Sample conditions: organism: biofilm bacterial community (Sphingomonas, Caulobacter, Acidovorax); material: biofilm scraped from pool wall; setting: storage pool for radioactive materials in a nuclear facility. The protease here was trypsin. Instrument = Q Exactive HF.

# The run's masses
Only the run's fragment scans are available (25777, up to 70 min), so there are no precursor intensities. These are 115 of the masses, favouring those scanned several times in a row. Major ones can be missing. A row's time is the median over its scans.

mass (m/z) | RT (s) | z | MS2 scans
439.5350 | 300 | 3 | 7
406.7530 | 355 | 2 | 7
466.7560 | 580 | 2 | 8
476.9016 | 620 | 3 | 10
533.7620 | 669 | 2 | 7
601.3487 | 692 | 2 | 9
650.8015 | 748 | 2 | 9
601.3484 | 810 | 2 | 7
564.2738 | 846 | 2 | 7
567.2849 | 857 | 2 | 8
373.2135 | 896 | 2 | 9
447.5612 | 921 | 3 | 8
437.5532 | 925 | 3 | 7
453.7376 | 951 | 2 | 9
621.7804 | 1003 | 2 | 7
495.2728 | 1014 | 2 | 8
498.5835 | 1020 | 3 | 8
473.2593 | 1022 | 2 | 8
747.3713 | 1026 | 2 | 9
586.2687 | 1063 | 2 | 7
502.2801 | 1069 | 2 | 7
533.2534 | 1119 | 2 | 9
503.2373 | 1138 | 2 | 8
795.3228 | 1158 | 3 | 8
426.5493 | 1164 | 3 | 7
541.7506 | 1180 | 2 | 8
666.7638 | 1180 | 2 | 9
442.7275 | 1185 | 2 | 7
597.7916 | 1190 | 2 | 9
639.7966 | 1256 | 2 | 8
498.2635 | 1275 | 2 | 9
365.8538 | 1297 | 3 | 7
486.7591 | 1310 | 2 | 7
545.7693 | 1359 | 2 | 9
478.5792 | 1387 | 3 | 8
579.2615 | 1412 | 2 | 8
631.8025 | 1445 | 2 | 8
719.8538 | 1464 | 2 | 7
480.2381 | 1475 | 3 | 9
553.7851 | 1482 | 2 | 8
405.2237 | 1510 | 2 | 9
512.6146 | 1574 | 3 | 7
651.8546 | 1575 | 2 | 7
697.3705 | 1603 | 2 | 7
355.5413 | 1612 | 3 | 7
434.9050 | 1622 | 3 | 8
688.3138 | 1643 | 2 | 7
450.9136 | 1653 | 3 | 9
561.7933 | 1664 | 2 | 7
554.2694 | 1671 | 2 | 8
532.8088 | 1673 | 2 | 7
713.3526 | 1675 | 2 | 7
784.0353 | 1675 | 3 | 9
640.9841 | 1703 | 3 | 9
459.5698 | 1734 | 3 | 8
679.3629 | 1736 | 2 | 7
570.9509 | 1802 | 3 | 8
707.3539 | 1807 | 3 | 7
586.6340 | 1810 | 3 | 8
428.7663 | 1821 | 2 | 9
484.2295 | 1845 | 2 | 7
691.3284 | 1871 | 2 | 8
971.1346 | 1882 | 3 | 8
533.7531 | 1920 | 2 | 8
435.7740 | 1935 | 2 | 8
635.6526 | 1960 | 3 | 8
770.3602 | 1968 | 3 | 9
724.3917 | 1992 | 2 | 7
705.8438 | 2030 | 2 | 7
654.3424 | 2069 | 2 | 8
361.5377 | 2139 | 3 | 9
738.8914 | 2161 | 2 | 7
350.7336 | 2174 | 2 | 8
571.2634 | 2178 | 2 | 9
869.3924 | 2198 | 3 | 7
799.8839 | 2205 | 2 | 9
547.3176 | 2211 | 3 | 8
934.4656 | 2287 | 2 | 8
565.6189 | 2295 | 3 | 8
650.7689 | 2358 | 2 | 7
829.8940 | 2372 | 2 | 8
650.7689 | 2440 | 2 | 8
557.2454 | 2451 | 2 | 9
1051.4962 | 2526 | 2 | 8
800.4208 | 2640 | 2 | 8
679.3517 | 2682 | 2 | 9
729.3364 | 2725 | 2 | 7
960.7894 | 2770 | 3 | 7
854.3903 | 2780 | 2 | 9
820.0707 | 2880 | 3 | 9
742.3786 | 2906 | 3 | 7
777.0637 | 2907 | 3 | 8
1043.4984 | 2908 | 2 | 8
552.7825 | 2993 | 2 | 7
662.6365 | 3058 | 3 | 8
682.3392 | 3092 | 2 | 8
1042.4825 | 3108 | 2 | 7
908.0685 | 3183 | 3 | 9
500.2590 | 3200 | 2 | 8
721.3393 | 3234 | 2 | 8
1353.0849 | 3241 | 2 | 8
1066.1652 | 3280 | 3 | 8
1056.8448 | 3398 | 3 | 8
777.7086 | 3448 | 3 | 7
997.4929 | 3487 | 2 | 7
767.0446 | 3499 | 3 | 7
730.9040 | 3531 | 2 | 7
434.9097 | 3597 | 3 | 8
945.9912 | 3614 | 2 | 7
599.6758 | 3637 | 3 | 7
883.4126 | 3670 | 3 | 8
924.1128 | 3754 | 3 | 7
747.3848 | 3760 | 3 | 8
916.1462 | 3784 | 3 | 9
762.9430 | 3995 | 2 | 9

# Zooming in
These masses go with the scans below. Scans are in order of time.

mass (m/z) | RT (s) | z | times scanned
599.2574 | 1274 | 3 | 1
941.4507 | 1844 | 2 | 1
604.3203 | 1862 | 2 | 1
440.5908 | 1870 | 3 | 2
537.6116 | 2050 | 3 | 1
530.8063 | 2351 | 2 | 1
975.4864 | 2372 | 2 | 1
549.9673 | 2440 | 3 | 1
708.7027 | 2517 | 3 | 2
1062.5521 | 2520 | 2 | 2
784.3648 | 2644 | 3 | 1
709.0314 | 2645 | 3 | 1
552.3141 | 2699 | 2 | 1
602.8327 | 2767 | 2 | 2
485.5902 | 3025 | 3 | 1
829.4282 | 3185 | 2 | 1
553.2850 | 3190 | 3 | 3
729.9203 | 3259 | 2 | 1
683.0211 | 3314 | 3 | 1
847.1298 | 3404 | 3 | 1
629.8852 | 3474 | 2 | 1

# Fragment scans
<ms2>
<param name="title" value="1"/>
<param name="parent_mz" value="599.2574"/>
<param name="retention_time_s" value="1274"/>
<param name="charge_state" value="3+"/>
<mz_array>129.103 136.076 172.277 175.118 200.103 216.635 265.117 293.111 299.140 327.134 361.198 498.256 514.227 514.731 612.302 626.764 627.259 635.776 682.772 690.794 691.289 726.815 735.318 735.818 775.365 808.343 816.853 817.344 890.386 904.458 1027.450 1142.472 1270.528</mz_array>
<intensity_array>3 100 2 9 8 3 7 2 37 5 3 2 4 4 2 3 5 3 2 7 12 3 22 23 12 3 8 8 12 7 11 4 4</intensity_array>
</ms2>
Identified fragments: 175.118: y1+, 361.198: y2+, 498.256: y3+, 612.302: y4+, 775.365: y5+, 890.386: y6+, 1027.450: y7+, 514.227: y7++, 1142.472: y8+, 1270.528: y9+, 635.776: y9++, 735.318: y11++, 816.853: y12++, 327.134: b2+, 626.764: y9-H2O++, 627.259: y9-NH3++, 690.794: y10-H2O++, 691.289: y10-NH3++, 726.815: y11-NH3++, 808.343: y12-NH3++, 299.140: a2+, 200.103: internal AQ, 136.076: immonium Y, 514.731: y7++ isotope, 735.818: y11++ isotope
Shortlist:
- YYAQQDHDYNHWR 99%

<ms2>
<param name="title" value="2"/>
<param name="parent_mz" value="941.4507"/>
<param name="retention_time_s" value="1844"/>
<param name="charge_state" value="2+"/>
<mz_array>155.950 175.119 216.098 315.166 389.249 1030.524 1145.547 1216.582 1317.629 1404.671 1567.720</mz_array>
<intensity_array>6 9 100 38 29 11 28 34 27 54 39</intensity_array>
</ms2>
Identified fragments: 175.119: y1+, 389.249: y3+, 1030.524: y9+, 1145.547: y10+, 1216.582: y11+, 1317.629: y12+, 1404.671: y13+, 1567.720: y14+, 216.098: b2+, 315.166: b3+
Shortlist:
- SQVYSTADDNQNAVTIR 99%

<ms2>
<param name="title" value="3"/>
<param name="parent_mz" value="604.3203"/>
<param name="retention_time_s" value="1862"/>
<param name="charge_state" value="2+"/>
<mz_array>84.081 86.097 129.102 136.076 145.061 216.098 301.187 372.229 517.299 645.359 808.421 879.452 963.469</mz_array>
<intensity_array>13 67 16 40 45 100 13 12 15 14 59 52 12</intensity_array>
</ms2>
Identified fragments: 517.299: y4+, 645.359: y5+, 808.421: y6+, 879.452: y7+, 145.061: b2+, 216.098: b3+, 129.102: y1-H2O+, 84.081: immonium K-NH3, 86.097: immonium L/I, 136.076: immonium Y
Shortlist:
- SGALAYQLQEK 99%

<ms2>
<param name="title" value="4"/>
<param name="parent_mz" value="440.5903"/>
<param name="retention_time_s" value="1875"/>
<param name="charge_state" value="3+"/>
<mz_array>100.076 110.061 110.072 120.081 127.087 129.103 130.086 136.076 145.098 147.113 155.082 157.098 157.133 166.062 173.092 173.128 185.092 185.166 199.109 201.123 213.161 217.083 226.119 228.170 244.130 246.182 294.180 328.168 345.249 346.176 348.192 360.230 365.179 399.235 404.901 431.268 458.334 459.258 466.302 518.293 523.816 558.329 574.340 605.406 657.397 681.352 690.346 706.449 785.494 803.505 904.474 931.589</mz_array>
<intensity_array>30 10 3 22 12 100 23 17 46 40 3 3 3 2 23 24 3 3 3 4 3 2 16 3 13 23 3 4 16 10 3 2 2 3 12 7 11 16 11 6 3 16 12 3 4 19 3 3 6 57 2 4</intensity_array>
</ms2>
Identified fragments: 147.113: y1+, 246.182: y2+, 345.249: y3+, 173.128: y3++, 458.334: y4+, 605.406: y5+, 706.449: y6+, 803.505: y7+, 466.302: y8++, 523.816: y9++, 574.340: y10++, 173.092: b2+, 129.103: y1-H2O+, 130.086: y1-NH3+, 228.170: y2-H2O+, 785.494: y7-H2O+, 155.082: b2-H2O+, 145.098: a2+, 185.166: internal IV-CO, 199.109: internal PT, 213.161: internal IV, 217.083: internal TD, 244.130: internal DK, 328.168: internal PTF-H2O, 346.176: internal PTF, 360.230: internal FIV, 459.258: internal PTFI, 558.329: internal PTFIV, 657.397: internal PTFIVV, 120.081: immonium F
Shortlist:
- ATTDKPTFIVVK 99%

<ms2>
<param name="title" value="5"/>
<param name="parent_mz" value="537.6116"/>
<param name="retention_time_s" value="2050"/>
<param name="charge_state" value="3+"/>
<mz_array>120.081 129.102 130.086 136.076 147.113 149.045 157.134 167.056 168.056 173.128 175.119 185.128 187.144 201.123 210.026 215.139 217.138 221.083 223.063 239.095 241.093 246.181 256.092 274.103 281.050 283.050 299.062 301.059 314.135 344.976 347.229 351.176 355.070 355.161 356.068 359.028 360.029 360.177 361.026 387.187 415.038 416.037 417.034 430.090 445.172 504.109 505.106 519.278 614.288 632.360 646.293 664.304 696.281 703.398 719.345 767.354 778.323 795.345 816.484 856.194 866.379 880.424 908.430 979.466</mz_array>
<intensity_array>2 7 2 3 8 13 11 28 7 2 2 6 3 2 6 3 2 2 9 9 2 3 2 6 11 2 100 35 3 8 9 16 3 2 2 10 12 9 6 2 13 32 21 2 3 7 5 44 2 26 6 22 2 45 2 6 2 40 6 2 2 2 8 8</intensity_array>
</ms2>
Identified fragments: 147.113: y1+, 246.181: y2+, 347.229: y3+, 519.278: y5+, 632.360: y6+, 703.398: y7+, 816.484: y8+, 351.176: b3+, 664.304: b6+, 795.345: b7+, 908.430: b8+, 979.466: b9+, 129.102: y1-H2O+, 130.086: y1-NH3+, 646.293: b6-H2O+, 778.323: b7-NH3+, 767.354: a7+, 256.092: internal GDT-H2O, 274.103: internal GDT, 314.135: internal PSE, 387.187: internal IGDT, 445.172: internal PSEM
Shortlist:
- VNHPSEMIAIGDTVK 99%

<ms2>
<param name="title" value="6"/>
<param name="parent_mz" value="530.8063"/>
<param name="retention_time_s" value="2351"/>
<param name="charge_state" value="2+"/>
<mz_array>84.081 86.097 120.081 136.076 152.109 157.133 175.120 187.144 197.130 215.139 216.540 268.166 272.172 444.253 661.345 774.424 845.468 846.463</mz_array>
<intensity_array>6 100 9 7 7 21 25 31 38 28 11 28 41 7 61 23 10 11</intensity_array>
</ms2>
Identified fragments: 175.120: y1+, 661.345: y6+, 774.424: y7+, 845.468: y8+, 215.139: b2+, 197.130: b2-H2O+, 268.166: b3-H2O+, 187.144: a2+, 86.097: immonium L/I
Shortlist:
- LTALGGQMLR selected as M+1 90%

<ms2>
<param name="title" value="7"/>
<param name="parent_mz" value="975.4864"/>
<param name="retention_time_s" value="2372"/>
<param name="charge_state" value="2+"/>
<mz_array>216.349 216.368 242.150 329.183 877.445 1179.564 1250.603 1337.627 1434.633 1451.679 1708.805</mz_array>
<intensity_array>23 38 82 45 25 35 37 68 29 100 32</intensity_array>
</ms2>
Identified fragments: 877.445: y8+, 1179.564: y11+, 1250.603: y12+, 1337.627: y13+, 1451.679: y14+, 1708.805: y17+, 242.150: b2+, 329.183: b3+
Shortlist:
- LQSAVNSATSNMTNLAEAK 90%

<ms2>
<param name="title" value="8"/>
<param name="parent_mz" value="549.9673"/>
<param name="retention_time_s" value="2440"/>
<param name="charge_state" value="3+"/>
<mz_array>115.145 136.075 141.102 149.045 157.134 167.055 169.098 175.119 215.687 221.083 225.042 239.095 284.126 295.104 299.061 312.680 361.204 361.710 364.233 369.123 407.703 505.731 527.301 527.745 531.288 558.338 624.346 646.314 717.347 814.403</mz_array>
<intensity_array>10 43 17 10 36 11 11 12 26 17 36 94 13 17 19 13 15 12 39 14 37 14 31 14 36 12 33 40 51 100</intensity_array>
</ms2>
Identified fragments: 175.119: y1+, 531.288: y5+, 646.314: y6+, 717.347: y7+, 814.403: y8+, 407.703: y8++, 364.233: b3+, 527.301: b4+, 624.346: b5+, 312.680: b5++, 361.204: b6++, 141.102: internal PA-CO, 169.098: internal PA, 284.126: internal PAD, 136.075: immonium Y
Shortlist:
- LLHYPPIPADAEGVR 99%

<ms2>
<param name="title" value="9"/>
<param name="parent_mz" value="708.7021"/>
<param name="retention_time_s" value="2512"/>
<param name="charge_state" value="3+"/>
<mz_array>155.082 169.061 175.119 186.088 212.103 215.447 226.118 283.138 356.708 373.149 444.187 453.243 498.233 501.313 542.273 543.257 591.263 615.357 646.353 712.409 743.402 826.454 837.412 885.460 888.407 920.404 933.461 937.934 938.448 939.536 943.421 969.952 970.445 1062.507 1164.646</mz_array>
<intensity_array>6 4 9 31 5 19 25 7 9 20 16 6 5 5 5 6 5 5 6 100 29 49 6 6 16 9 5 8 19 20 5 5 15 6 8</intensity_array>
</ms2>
Identified fragments: 175.119: y1+, 501.313: y5+, 615.357: y6+, 712.409: y7+, 356.708: y7++, 826.454: y8+, 939.536: y9+, 1164.646: y11+, 373.149: b3-NH3+, 444.187: b4-NH3+, 542.273: b5-H2O+, 543.257: b5-NH3+, 943.421: b9-NH3+, 155.082: internal GP, 186.088: internal NA, 212.103: internal NP, 226.118: internal PQ, 283.138: internal GPQ, 453.243: internal PQLN
Shortlist:
- QFNAVQNTGPQLNPNGGVIR 90%

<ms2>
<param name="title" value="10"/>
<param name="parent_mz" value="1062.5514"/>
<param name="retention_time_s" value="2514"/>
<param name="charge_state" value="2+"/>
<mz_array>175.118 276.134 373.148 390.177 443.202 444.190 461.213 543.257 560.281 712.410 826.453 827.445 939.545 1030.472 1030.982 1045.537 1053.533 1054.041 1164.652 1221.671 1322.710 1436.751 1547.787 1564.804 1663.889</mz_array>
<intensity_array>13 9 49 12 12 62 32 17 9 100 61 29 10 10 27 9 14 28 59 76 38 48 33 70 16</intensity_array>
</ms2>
The same neutral mass as scan 9, in a different charge state and at about the same time. Shared peaks include that scan's y1+, y7+, y8+, y9+ and y11+.
Identified fragments: 175.118: y1+, 712.410: y7+, 826.453: y8+, 939.545: y9+, 1164.652: y11+, 1221.671: y12+, 1322.710: y13+, 1436.751: y14+, 1564.804: y15+, 1663.889: y16+, 276.134: b2+, 390.177: b3+, 461.213: b4+, 560.281: b5+, 1547.787: y15-NH3+, 373.148: b3-NH3+, 443.202: b4-H2O+, 444.190: b4-NH3+, 543.257: b5-NH3+, 1053.533: precursor-H2O++, 1054.041: precursor-NH3++
Shortlist:
- QFNAVQNTGPQLNPNGGVIR 99%

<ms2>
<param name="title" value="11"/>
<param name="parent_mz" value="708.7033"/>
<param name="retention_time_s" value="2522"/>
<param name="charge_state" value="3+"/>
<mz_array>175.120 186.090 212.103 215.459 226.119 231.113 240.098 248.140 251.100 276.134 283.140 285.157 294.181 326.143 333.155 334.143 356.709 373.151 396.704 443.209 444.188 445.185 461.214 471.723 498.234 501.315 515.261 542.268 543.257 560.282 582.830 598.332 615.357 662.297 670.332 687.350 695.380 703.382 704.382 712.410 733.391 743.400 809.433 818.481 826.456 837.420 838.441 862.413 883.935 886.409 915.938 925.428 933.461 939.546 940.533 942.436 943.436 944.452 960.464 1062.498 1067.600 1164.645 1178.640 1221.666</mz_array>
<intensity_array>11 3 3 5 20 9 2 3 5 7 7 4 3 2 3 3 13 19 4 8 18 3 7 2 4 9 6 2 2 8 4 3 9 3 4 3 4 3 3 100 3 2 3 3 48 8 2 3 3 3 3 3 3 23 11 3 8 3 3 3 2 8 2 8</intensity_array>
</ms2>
The same neutral mass as scan 10, at another charge and at about the same time. Shared peaks include that scan's b4+, b5+, y1+, y7+, y8+, y9+, y11+ and y12+.
Identified fragments: 175.120: y1+, 501.315: y5+, 615.357: y6+, 712.410: y7+, 356.709: y7++, 826.456: y8+, 939.546: y9+, 1067.600: y10+, 1164.645: y11+, 582.830: y11++, 1221.666: y12+, 276.134: b2+, 461.214: b4+, 560.282: b5+, 960.464: b9+, 598.332: y6-NH3+, 695.380: y7-NH3+, 809.433: y8-NH3+, 373.151: b3-NH3+, 443.209: b4-H2O+, 444.188: b4-NH3+, 542.268: b5-H2O+, 543.257: b5-NH3+, 670.332: b6-H2O+, 886.409: b8-NH3+, 942.436: b9-H2O+, 943.436: b9-NH3+, 248.140: a2+, 212.103: internal NP, 226.119: internal PQ, 283.140: internal GPQ, 285.157: internal NAV, 333.155: internal FNA
Shortlist:
- QFNAVQNTGPQLNPNGGVIR 99%

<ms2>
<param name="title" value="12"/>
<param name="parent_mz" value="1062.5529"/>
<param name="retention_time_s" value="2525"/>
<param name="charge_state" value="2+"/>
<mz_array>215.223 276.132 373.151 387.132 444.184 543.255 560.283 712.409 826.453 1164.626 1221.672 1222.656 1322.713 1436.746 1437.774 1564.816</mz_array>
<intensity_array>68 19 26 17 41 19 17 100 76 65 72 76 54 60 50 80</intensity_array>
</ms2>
Same precursor as scan 10 and at about the same time. Recurring here: that scan's b2+, b5+, y7+, y8+, y12+, y13+, y14+ and y15+.
Identified fragments: 712.409: y7+, 826.453: y8+, 1221.672: y12+, 1322.713: y13+, 1436.746: y14+, 1564.816: y15+, 276.132: b2+, 560.283: b5+, 373.151: b3-NH3+, 444.184: b4-NH3+, 543.255: b5-NH3+
Shortlist:
- QFNAVQNTGPQLNPNGGVIR 90%

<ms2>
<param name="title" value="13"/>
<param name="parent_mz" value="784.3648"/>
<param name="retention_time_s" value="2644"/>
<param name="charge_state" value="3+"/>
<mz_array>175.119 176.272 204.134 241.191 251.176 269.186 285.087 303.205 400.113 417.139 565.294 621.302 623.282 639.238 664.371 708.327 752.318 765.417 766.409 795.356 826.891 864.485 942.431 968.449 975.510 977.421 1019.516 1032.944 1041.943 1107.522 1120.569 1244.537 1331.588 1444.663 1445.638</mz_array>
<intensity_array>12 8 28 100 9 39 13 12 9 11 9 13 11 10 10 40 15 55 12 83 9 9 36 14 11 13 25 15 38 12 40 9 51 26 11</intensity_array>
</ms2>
Identified fragments: 204.134: y2+, 303.205: y3+, 565.294: y5+, 664.371: y6+, 765.417: y7+, 864.485: y8+, 417.139: b3+, 1244.537: b12+, 975.510: y9-NH3+
Shortlist:
- WDDAGDKAAEQGDQVTVDFVGK 90%

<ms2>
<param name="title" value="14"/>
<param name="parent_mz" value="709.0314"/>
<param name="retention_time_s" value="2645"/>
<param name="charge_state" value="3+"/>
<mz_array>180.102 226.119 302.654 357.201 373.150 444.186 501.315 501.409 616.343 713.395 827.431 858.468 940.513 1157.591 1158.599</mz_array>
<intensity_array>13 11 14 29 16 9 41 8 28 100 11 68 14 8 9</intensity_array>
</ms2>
Relative to scan 10, this peptide measures about 0.98 Da heavier. Moved by the same mass: scan 10's y7+ to 713.395, y8+ to 827.431, y9+ to 940.513.
Identified fragments: 501.315: y5+, 616.343: y6+, 713.395: y7+, 357.201: y7++, 827.431: y8+, 940.513: y9+, 373.150: b3-NH3+, 444.186: b4-NH3+, 226.119: internal PQ
Shortlist:
- QFNAVQNTGPQLNPN[+0.9840]GGVIR 90%

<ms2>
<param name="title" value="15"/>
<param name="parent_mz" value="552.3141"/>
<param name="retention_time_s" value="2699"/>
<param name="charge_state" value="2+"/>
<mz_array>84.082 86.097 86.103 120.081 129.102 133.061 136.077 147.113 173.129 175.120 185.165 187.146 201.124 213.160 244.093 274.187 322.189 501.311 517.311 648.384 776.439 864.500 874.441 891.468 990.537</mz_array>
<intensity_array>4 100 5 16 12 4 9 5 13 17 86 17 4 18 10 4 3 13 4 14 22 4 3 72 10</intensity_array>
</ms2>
Identified fragments: 175.120: y1+, 274.187: y2+, 501.311: y4+, 648.384: y5+, 776.439: y6+, 891.468: y7+, 990.537: y8+, 213.160: b2+, 874.441: y7-NH3+, 185.165: a2+, 244.093: internal DQ, 86.097: immonium L/I, 120.081: immonium F
Shortlist:
- LVDQFNLVR 99%

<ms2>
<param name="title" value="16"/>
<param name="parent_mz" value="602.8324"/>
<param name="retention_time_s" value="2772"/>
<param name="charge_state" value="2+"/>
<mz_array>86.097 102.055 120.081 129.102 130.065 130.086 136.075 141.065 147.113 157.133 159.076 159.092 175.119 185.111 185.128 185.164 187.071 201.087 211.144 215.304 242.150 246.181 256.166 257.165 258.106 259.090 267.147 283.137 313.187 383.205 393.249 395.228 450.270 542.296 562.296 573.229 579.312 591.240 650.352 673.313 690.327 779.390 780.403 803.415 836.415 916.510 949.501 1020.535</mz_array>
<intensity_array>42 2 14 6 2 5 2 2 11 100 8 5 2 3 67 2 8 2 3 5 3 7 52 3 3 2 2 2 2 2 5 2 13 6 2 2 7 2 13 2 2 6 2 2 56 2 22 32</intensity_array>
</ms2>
Identified fragments: 147.113: y1+, 246.181: y2+, 393.249: y3+, 450.270: y4+, 579.312: y5+, 650.352: y6+, 779.390: y7+, 836.415: y8+, 949.501: y9+, 1020.535: y10+, 185.128: b2+, 256.166: b3+, 129.102: y1-H2O+, 130.086: y1-NH3+, 157.133: a2+, 159.076: internal GE-CO, 187.071: internal GE, 201.087: internal EA, 242.150: internal ALG, 258.106: internal GEA, 86.097: immonium L/I, 102.055: immonium E, 120.081: immonium F
Shortlist:
- AIALGEAEGFVK 99%

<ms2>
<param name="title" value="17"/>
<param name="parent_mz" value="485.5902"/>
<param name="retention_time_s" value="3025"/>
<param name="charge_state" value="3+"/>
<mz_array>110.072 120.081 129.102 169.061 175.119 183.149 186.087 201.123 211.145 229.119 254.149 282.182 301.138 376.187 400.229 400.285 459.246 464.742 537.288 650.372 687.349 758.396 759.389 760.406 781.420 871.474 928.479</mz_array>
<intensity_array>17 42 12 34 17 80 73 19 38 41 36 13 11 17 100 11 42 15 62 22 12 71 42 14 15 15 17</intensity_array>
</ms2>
Identified fragments: 175.119: y1+, 400.229: y4+, 537.288: y5+, 650.372: y6+, 781.420: y7+, 928.479: y8+, 464.742: y8++, 186.087: b2+, 169.061: b2-NH3+, 201.123: internal ID-CO, 229.119: internal ID, 376.187: internal DIF, 110.072: immonium H, 120.081: immonium F
Shortlist:
- ANIDIFMLHPAGR 99%

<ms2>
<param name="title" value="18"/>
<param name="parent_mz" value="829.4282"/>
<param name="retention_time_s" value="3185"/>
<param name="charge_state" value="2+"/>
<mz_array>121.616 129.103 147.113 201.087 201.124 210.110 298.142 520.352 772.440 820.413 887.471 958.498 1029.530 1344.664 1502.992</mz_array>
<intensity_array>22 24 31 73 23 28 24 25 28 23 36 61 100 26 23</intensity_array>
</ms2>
Identified fragments: 147.113: y1+, 520.352: y4+, 772.440: y6+, 887.471: y7+, 958.498: y8+, 1029.530: y9+, 1344.664: y12+, 201.087: b2+, 129.103: y1-H2O+, 820.413: precursor-H2O++, 201.124: internal SL
Shortlist:
- EALDSLAADHDFLLK 99%

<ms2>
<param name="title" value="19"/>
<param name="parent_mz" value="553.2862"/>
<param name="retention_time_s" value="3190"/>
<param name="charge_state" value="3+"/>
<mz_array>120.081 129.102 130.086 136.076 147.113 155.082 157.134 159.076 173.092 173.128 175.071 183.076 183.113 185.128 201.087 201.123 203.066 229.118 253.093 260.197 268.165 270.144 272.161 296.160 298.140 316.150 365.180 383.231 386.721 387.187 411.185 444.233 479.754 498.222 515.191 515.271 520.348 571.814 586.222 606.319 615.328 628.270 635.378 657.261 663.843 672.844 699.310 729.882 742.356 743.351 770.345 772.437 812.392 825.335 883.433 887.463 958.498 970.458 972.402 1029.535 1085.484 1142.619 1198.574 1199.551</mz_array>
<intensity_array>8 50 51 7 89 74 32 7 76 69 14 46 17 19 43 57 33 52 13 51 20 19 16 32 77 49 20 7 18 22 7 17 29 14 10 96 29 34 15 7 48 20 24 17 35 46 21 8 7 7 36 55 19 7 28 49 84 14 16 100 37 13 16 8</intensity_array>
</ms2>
The same neutral mass as scan 18, at another charge and at about the same time. Shared peaks include scan 18's b2+, y1+, y4+, y6+, y7+, y8+ and y9+.
Identified fragments: 147.113: y1+, 260.197: y2+, 520.348: y4+, 635.378: y5+, 772.437: y6+, 386.721: y6++, 887.463: y7+, 444.233: y7++, 958.498: y8+, 479.754: y8++, 1029.535: y9+, 515.271: y9++, 1142.619: y10+, 571.814: y10++, 615.328: y11++, 672.844: y12++, 201.087: b2+, 129.102: y1-H2O+, 130.086: y1-NH3+, 606.319: y11-H2O++, 663.843: y12-H2O++, 183.076: b2-H2O+, 296.160: b3-H2O+, 411.185: b4-H2O+, 498.222: b5-H2O+, 173.092: a2+, 157.134: internal AL-CO, 173.128: internal SL-CO, 175.071: internal DS-CO, 183.113: internal SL-H2O, 185.128: internal AL, 201.123: internal SL, 203.066: internal DS, 229.118: internal LD, 253.093: internal DH, 272.161: internal SLA, 298.140: internal LDS-H2O, 316.150: internal LDS, 387.187: internal ALDS, 515.191: internal DHDF, 120.081: immonium F
Shortlist:
- EALDSLAADHDFLLK 99%

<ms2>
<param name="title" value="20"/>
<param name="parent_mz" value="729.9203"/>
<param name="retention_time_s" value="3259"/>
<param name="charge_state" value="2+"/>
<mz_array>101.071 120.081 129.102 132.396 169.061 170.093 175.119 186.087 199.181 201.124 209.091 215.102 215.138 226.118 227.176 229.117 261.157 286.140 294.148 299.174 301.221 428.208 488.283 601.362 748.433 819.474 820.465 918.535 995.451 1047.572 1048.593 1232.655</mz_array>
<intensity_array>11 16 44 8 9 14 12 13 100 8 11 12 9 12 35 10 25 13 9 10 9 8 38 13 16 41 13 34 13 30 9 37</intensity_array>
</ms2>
Identified fragments: 261.157: y2+, 488.283: y4+, 601.362: y5+, 748.433: y6+, 819.474: y7+, 918.535: y8+, 1047.572: y9+, 1232.655: y11+, 227.176: b2+, 129.102: y1-H2O+, 199.181: a2+, 186.087: internal GQ, 201.124: internal EV-CO, 229.117: internal EV, 101.071: immonium Q, 120.081: immonium F
Shortlist:
- ILGQEVAFININK 99%

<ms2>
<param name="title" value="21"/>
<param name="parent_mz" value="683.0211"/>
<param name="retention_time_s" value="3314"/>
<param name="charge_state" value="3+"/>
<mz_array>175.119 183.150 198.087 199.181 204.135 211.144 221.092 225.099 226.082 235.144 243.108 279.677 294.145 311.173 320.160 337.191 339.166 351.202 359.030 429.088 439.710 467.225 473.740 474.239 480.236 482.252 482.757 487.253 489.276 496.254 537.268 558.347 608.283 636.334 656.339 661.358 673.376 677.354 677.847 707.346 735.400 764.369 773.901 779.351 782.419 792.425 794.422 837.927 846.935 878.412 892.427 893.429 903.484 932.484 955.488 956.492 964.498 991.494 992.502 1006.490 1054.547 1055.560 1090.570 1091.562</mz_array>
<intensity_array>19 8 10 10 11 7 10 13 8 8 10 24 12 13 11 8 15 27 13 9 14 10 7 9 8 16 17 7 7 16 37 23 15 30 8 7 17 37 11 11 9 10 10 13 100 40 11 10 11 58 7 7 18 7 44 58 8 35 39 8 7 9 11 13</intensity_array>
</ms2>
Identified fragments: 204.135: y2+, 351.202: y3+, 537.268: y5+, 636.334: y6+, 735.400: y7+, 792.425: y8+, 955.488: y9+, 1054.547: y10+, 608.283: b6+, 707.346: b7+, 764.369: b8+, 878.412: b9+, 439.710: b9++, 991.494: b10+, 496.254: b10++, 1090.570: b11+, 964.498: y19-H2O++, 487.253: b10-H2O++, 320.160: internal VYG, 956.492: y9+ isotope, 992.502: b10+ isotope
Shortlist:
- VGADHQVGNIVYGVVGEFGK selected as M+2 99%

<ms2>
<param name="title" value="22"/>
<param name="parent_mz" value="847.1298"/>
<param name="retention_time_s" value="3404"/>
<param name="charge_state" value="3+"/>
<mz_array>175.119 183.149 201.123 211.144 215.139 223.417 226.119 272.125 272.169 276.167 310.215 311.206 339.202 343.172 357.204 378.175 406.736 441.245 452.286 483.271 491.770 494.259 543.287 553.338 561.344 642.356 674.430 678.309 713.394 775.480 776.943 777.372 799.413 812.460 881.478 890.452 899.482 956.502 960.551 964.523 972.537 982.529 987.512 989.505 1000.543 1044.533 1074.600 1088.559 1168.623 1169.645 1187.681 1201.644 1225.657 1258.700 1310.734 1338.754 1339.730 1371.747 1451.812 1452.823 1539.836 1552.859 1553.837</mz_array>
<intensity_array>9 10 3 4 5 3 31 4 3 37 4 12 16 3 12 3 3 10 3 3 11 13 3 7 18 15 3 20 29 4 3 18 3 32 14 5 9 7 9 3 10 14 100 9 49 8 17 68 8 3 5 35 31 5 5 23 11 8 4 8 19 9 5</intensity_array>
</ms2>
Identified fragments: 175.119: y1+, 276.167: y2+, 678.309: y6+, 777.372: y7+, 890.452: y8+, 987.512: y9+, 494.259: y9++, 1088.559: y10+, 1201.644: y11+, 1371.747: y13+, 1539.836: y15+, 343.172: b3+, 543.287: b5+, 642.356: b6+, 713.394: b7+, 357.204: b7++, 812.460: b8+, 406.736: b8++, 899.482: b9+, 1000.543: b10+, 1168.623: b12+, 1225.657: b13+, 1338.754: b14+, 1451.812: b15+, 1552.859: b16+, 776.943: b16++, 881.478: b9-H2O+, 441.245: b9-H2O++, 982.529: b10-H2O+, 491.770: b10-H2O++, 1310.734: a14+, 183.149: internal PI-CO, 201.123: internal IS, 211.144: internal PI, 215.139: internal IT, 226.119: internal PAG, 310.215: internal PIV, 339.202: internal PAGL, 452.286: internal PAGLI, 553.338: internal PAGLIT
Shortlist:
- RADISVAVSTPAGLITPIVSEADTR 99%

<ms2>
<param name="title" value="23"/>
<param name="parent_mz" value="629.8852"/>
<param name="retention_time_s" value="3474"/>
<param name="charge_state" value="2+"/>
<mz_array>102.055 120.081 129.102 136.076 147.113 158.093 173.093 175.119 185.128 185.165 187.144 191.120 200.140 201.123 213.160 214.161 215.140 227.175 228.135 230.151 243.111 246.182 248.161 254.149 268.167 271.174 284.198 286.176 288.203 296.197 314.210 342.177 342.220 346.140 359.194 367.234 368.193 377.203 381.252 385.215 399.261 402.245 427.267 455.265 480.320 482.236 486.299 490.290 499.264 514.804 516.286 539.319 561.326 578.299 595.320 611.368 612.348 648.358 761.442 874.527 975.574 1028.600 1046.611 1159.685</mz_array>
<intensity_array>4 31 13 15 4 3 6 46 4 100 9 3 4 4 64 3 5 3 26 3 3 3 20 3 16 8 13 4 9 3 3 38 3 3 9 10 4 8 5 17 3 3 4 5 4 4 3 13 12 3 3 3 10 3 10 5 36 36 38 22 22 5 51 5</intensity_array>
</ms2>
Identified fragments: 147.113: y1+, 248.161: y2+, 377.203: y3+, 490.290: y4+, 561.326: y5+, 648.358: y6+, 761.442: y7+, 874.527: y8+, 975.574: y9+, 1046.611: y10+, 213.160: b2+, 284.198: b3+, 129.102: y1-H2O+, 230.151: y2-H2O+, 359.194: y3-H2O+, 1028.600: y10-H2O+, 514.804: y10-H2O++, 367.234: b4-H2O+, 480.320: b5-H2O+, 185.165: a2+, 173.093: internal AT, 185.128: internal LA, 187.144: internal TL-CO, 201.123: internal LS, 215.140: internal TL, 227.175: internal LL, 268.167: internal LAT-H2O, 286.176: internal LAT, 296.197: internal LLS-H2O, 314.210: internal LLS, 399.261: internal LATL, 102.055: immonium E
Shortlist:
- VLATLLSALETK 99%

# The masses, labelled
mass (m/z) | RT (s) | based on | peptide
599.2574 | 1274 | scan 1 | YYAQQDHDYNHWR
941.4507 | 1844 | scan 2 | SQVYSTADDNQNAVTIR
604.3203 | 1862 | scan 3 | SGALAYQLQEK
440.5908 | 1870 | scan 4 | ATTDKPTFIVVK
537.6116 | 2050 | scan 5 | VNHPSEMIAIGDTVK
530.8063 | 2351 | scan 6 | LTALGGQMLR selected as M+1
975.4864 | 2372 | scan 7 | LQSAVNSATSNMTNLAEAK
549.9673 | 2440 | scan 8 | LLHYPPIPADAEGVR
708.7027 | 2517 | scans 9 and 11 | QFNAVQNTGPQLNPNGGVIR
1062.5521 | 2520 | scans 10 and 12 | QFNAVQNTGPQLNPNGGVIR
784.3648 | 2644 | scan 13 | WDDAGDKAAEQGDQVTVDFVGK
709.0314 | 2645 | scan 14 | QFNAVQNTGPQLNPN[+0.9840]GGVIR
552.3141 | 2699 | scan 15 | LVDQFNLVR
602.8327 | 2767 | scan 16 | AIALGEAEGFVK
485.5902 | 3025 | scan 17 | ANIDIFMLHPAGR
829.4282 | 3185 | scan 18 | EALDSLAADHDFLLK
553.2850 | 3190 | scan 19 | EALDSLAADHDFLLK
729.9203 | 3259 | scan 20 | ILGQEVAFININK
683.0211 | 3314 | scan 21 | VGADHQVGNIVYGVVGEFGK selected as M+2
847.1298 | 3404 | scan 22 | RADISVAVSTPAGLITPIVSEADTR
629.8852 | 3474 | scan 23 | VLATLLSALETK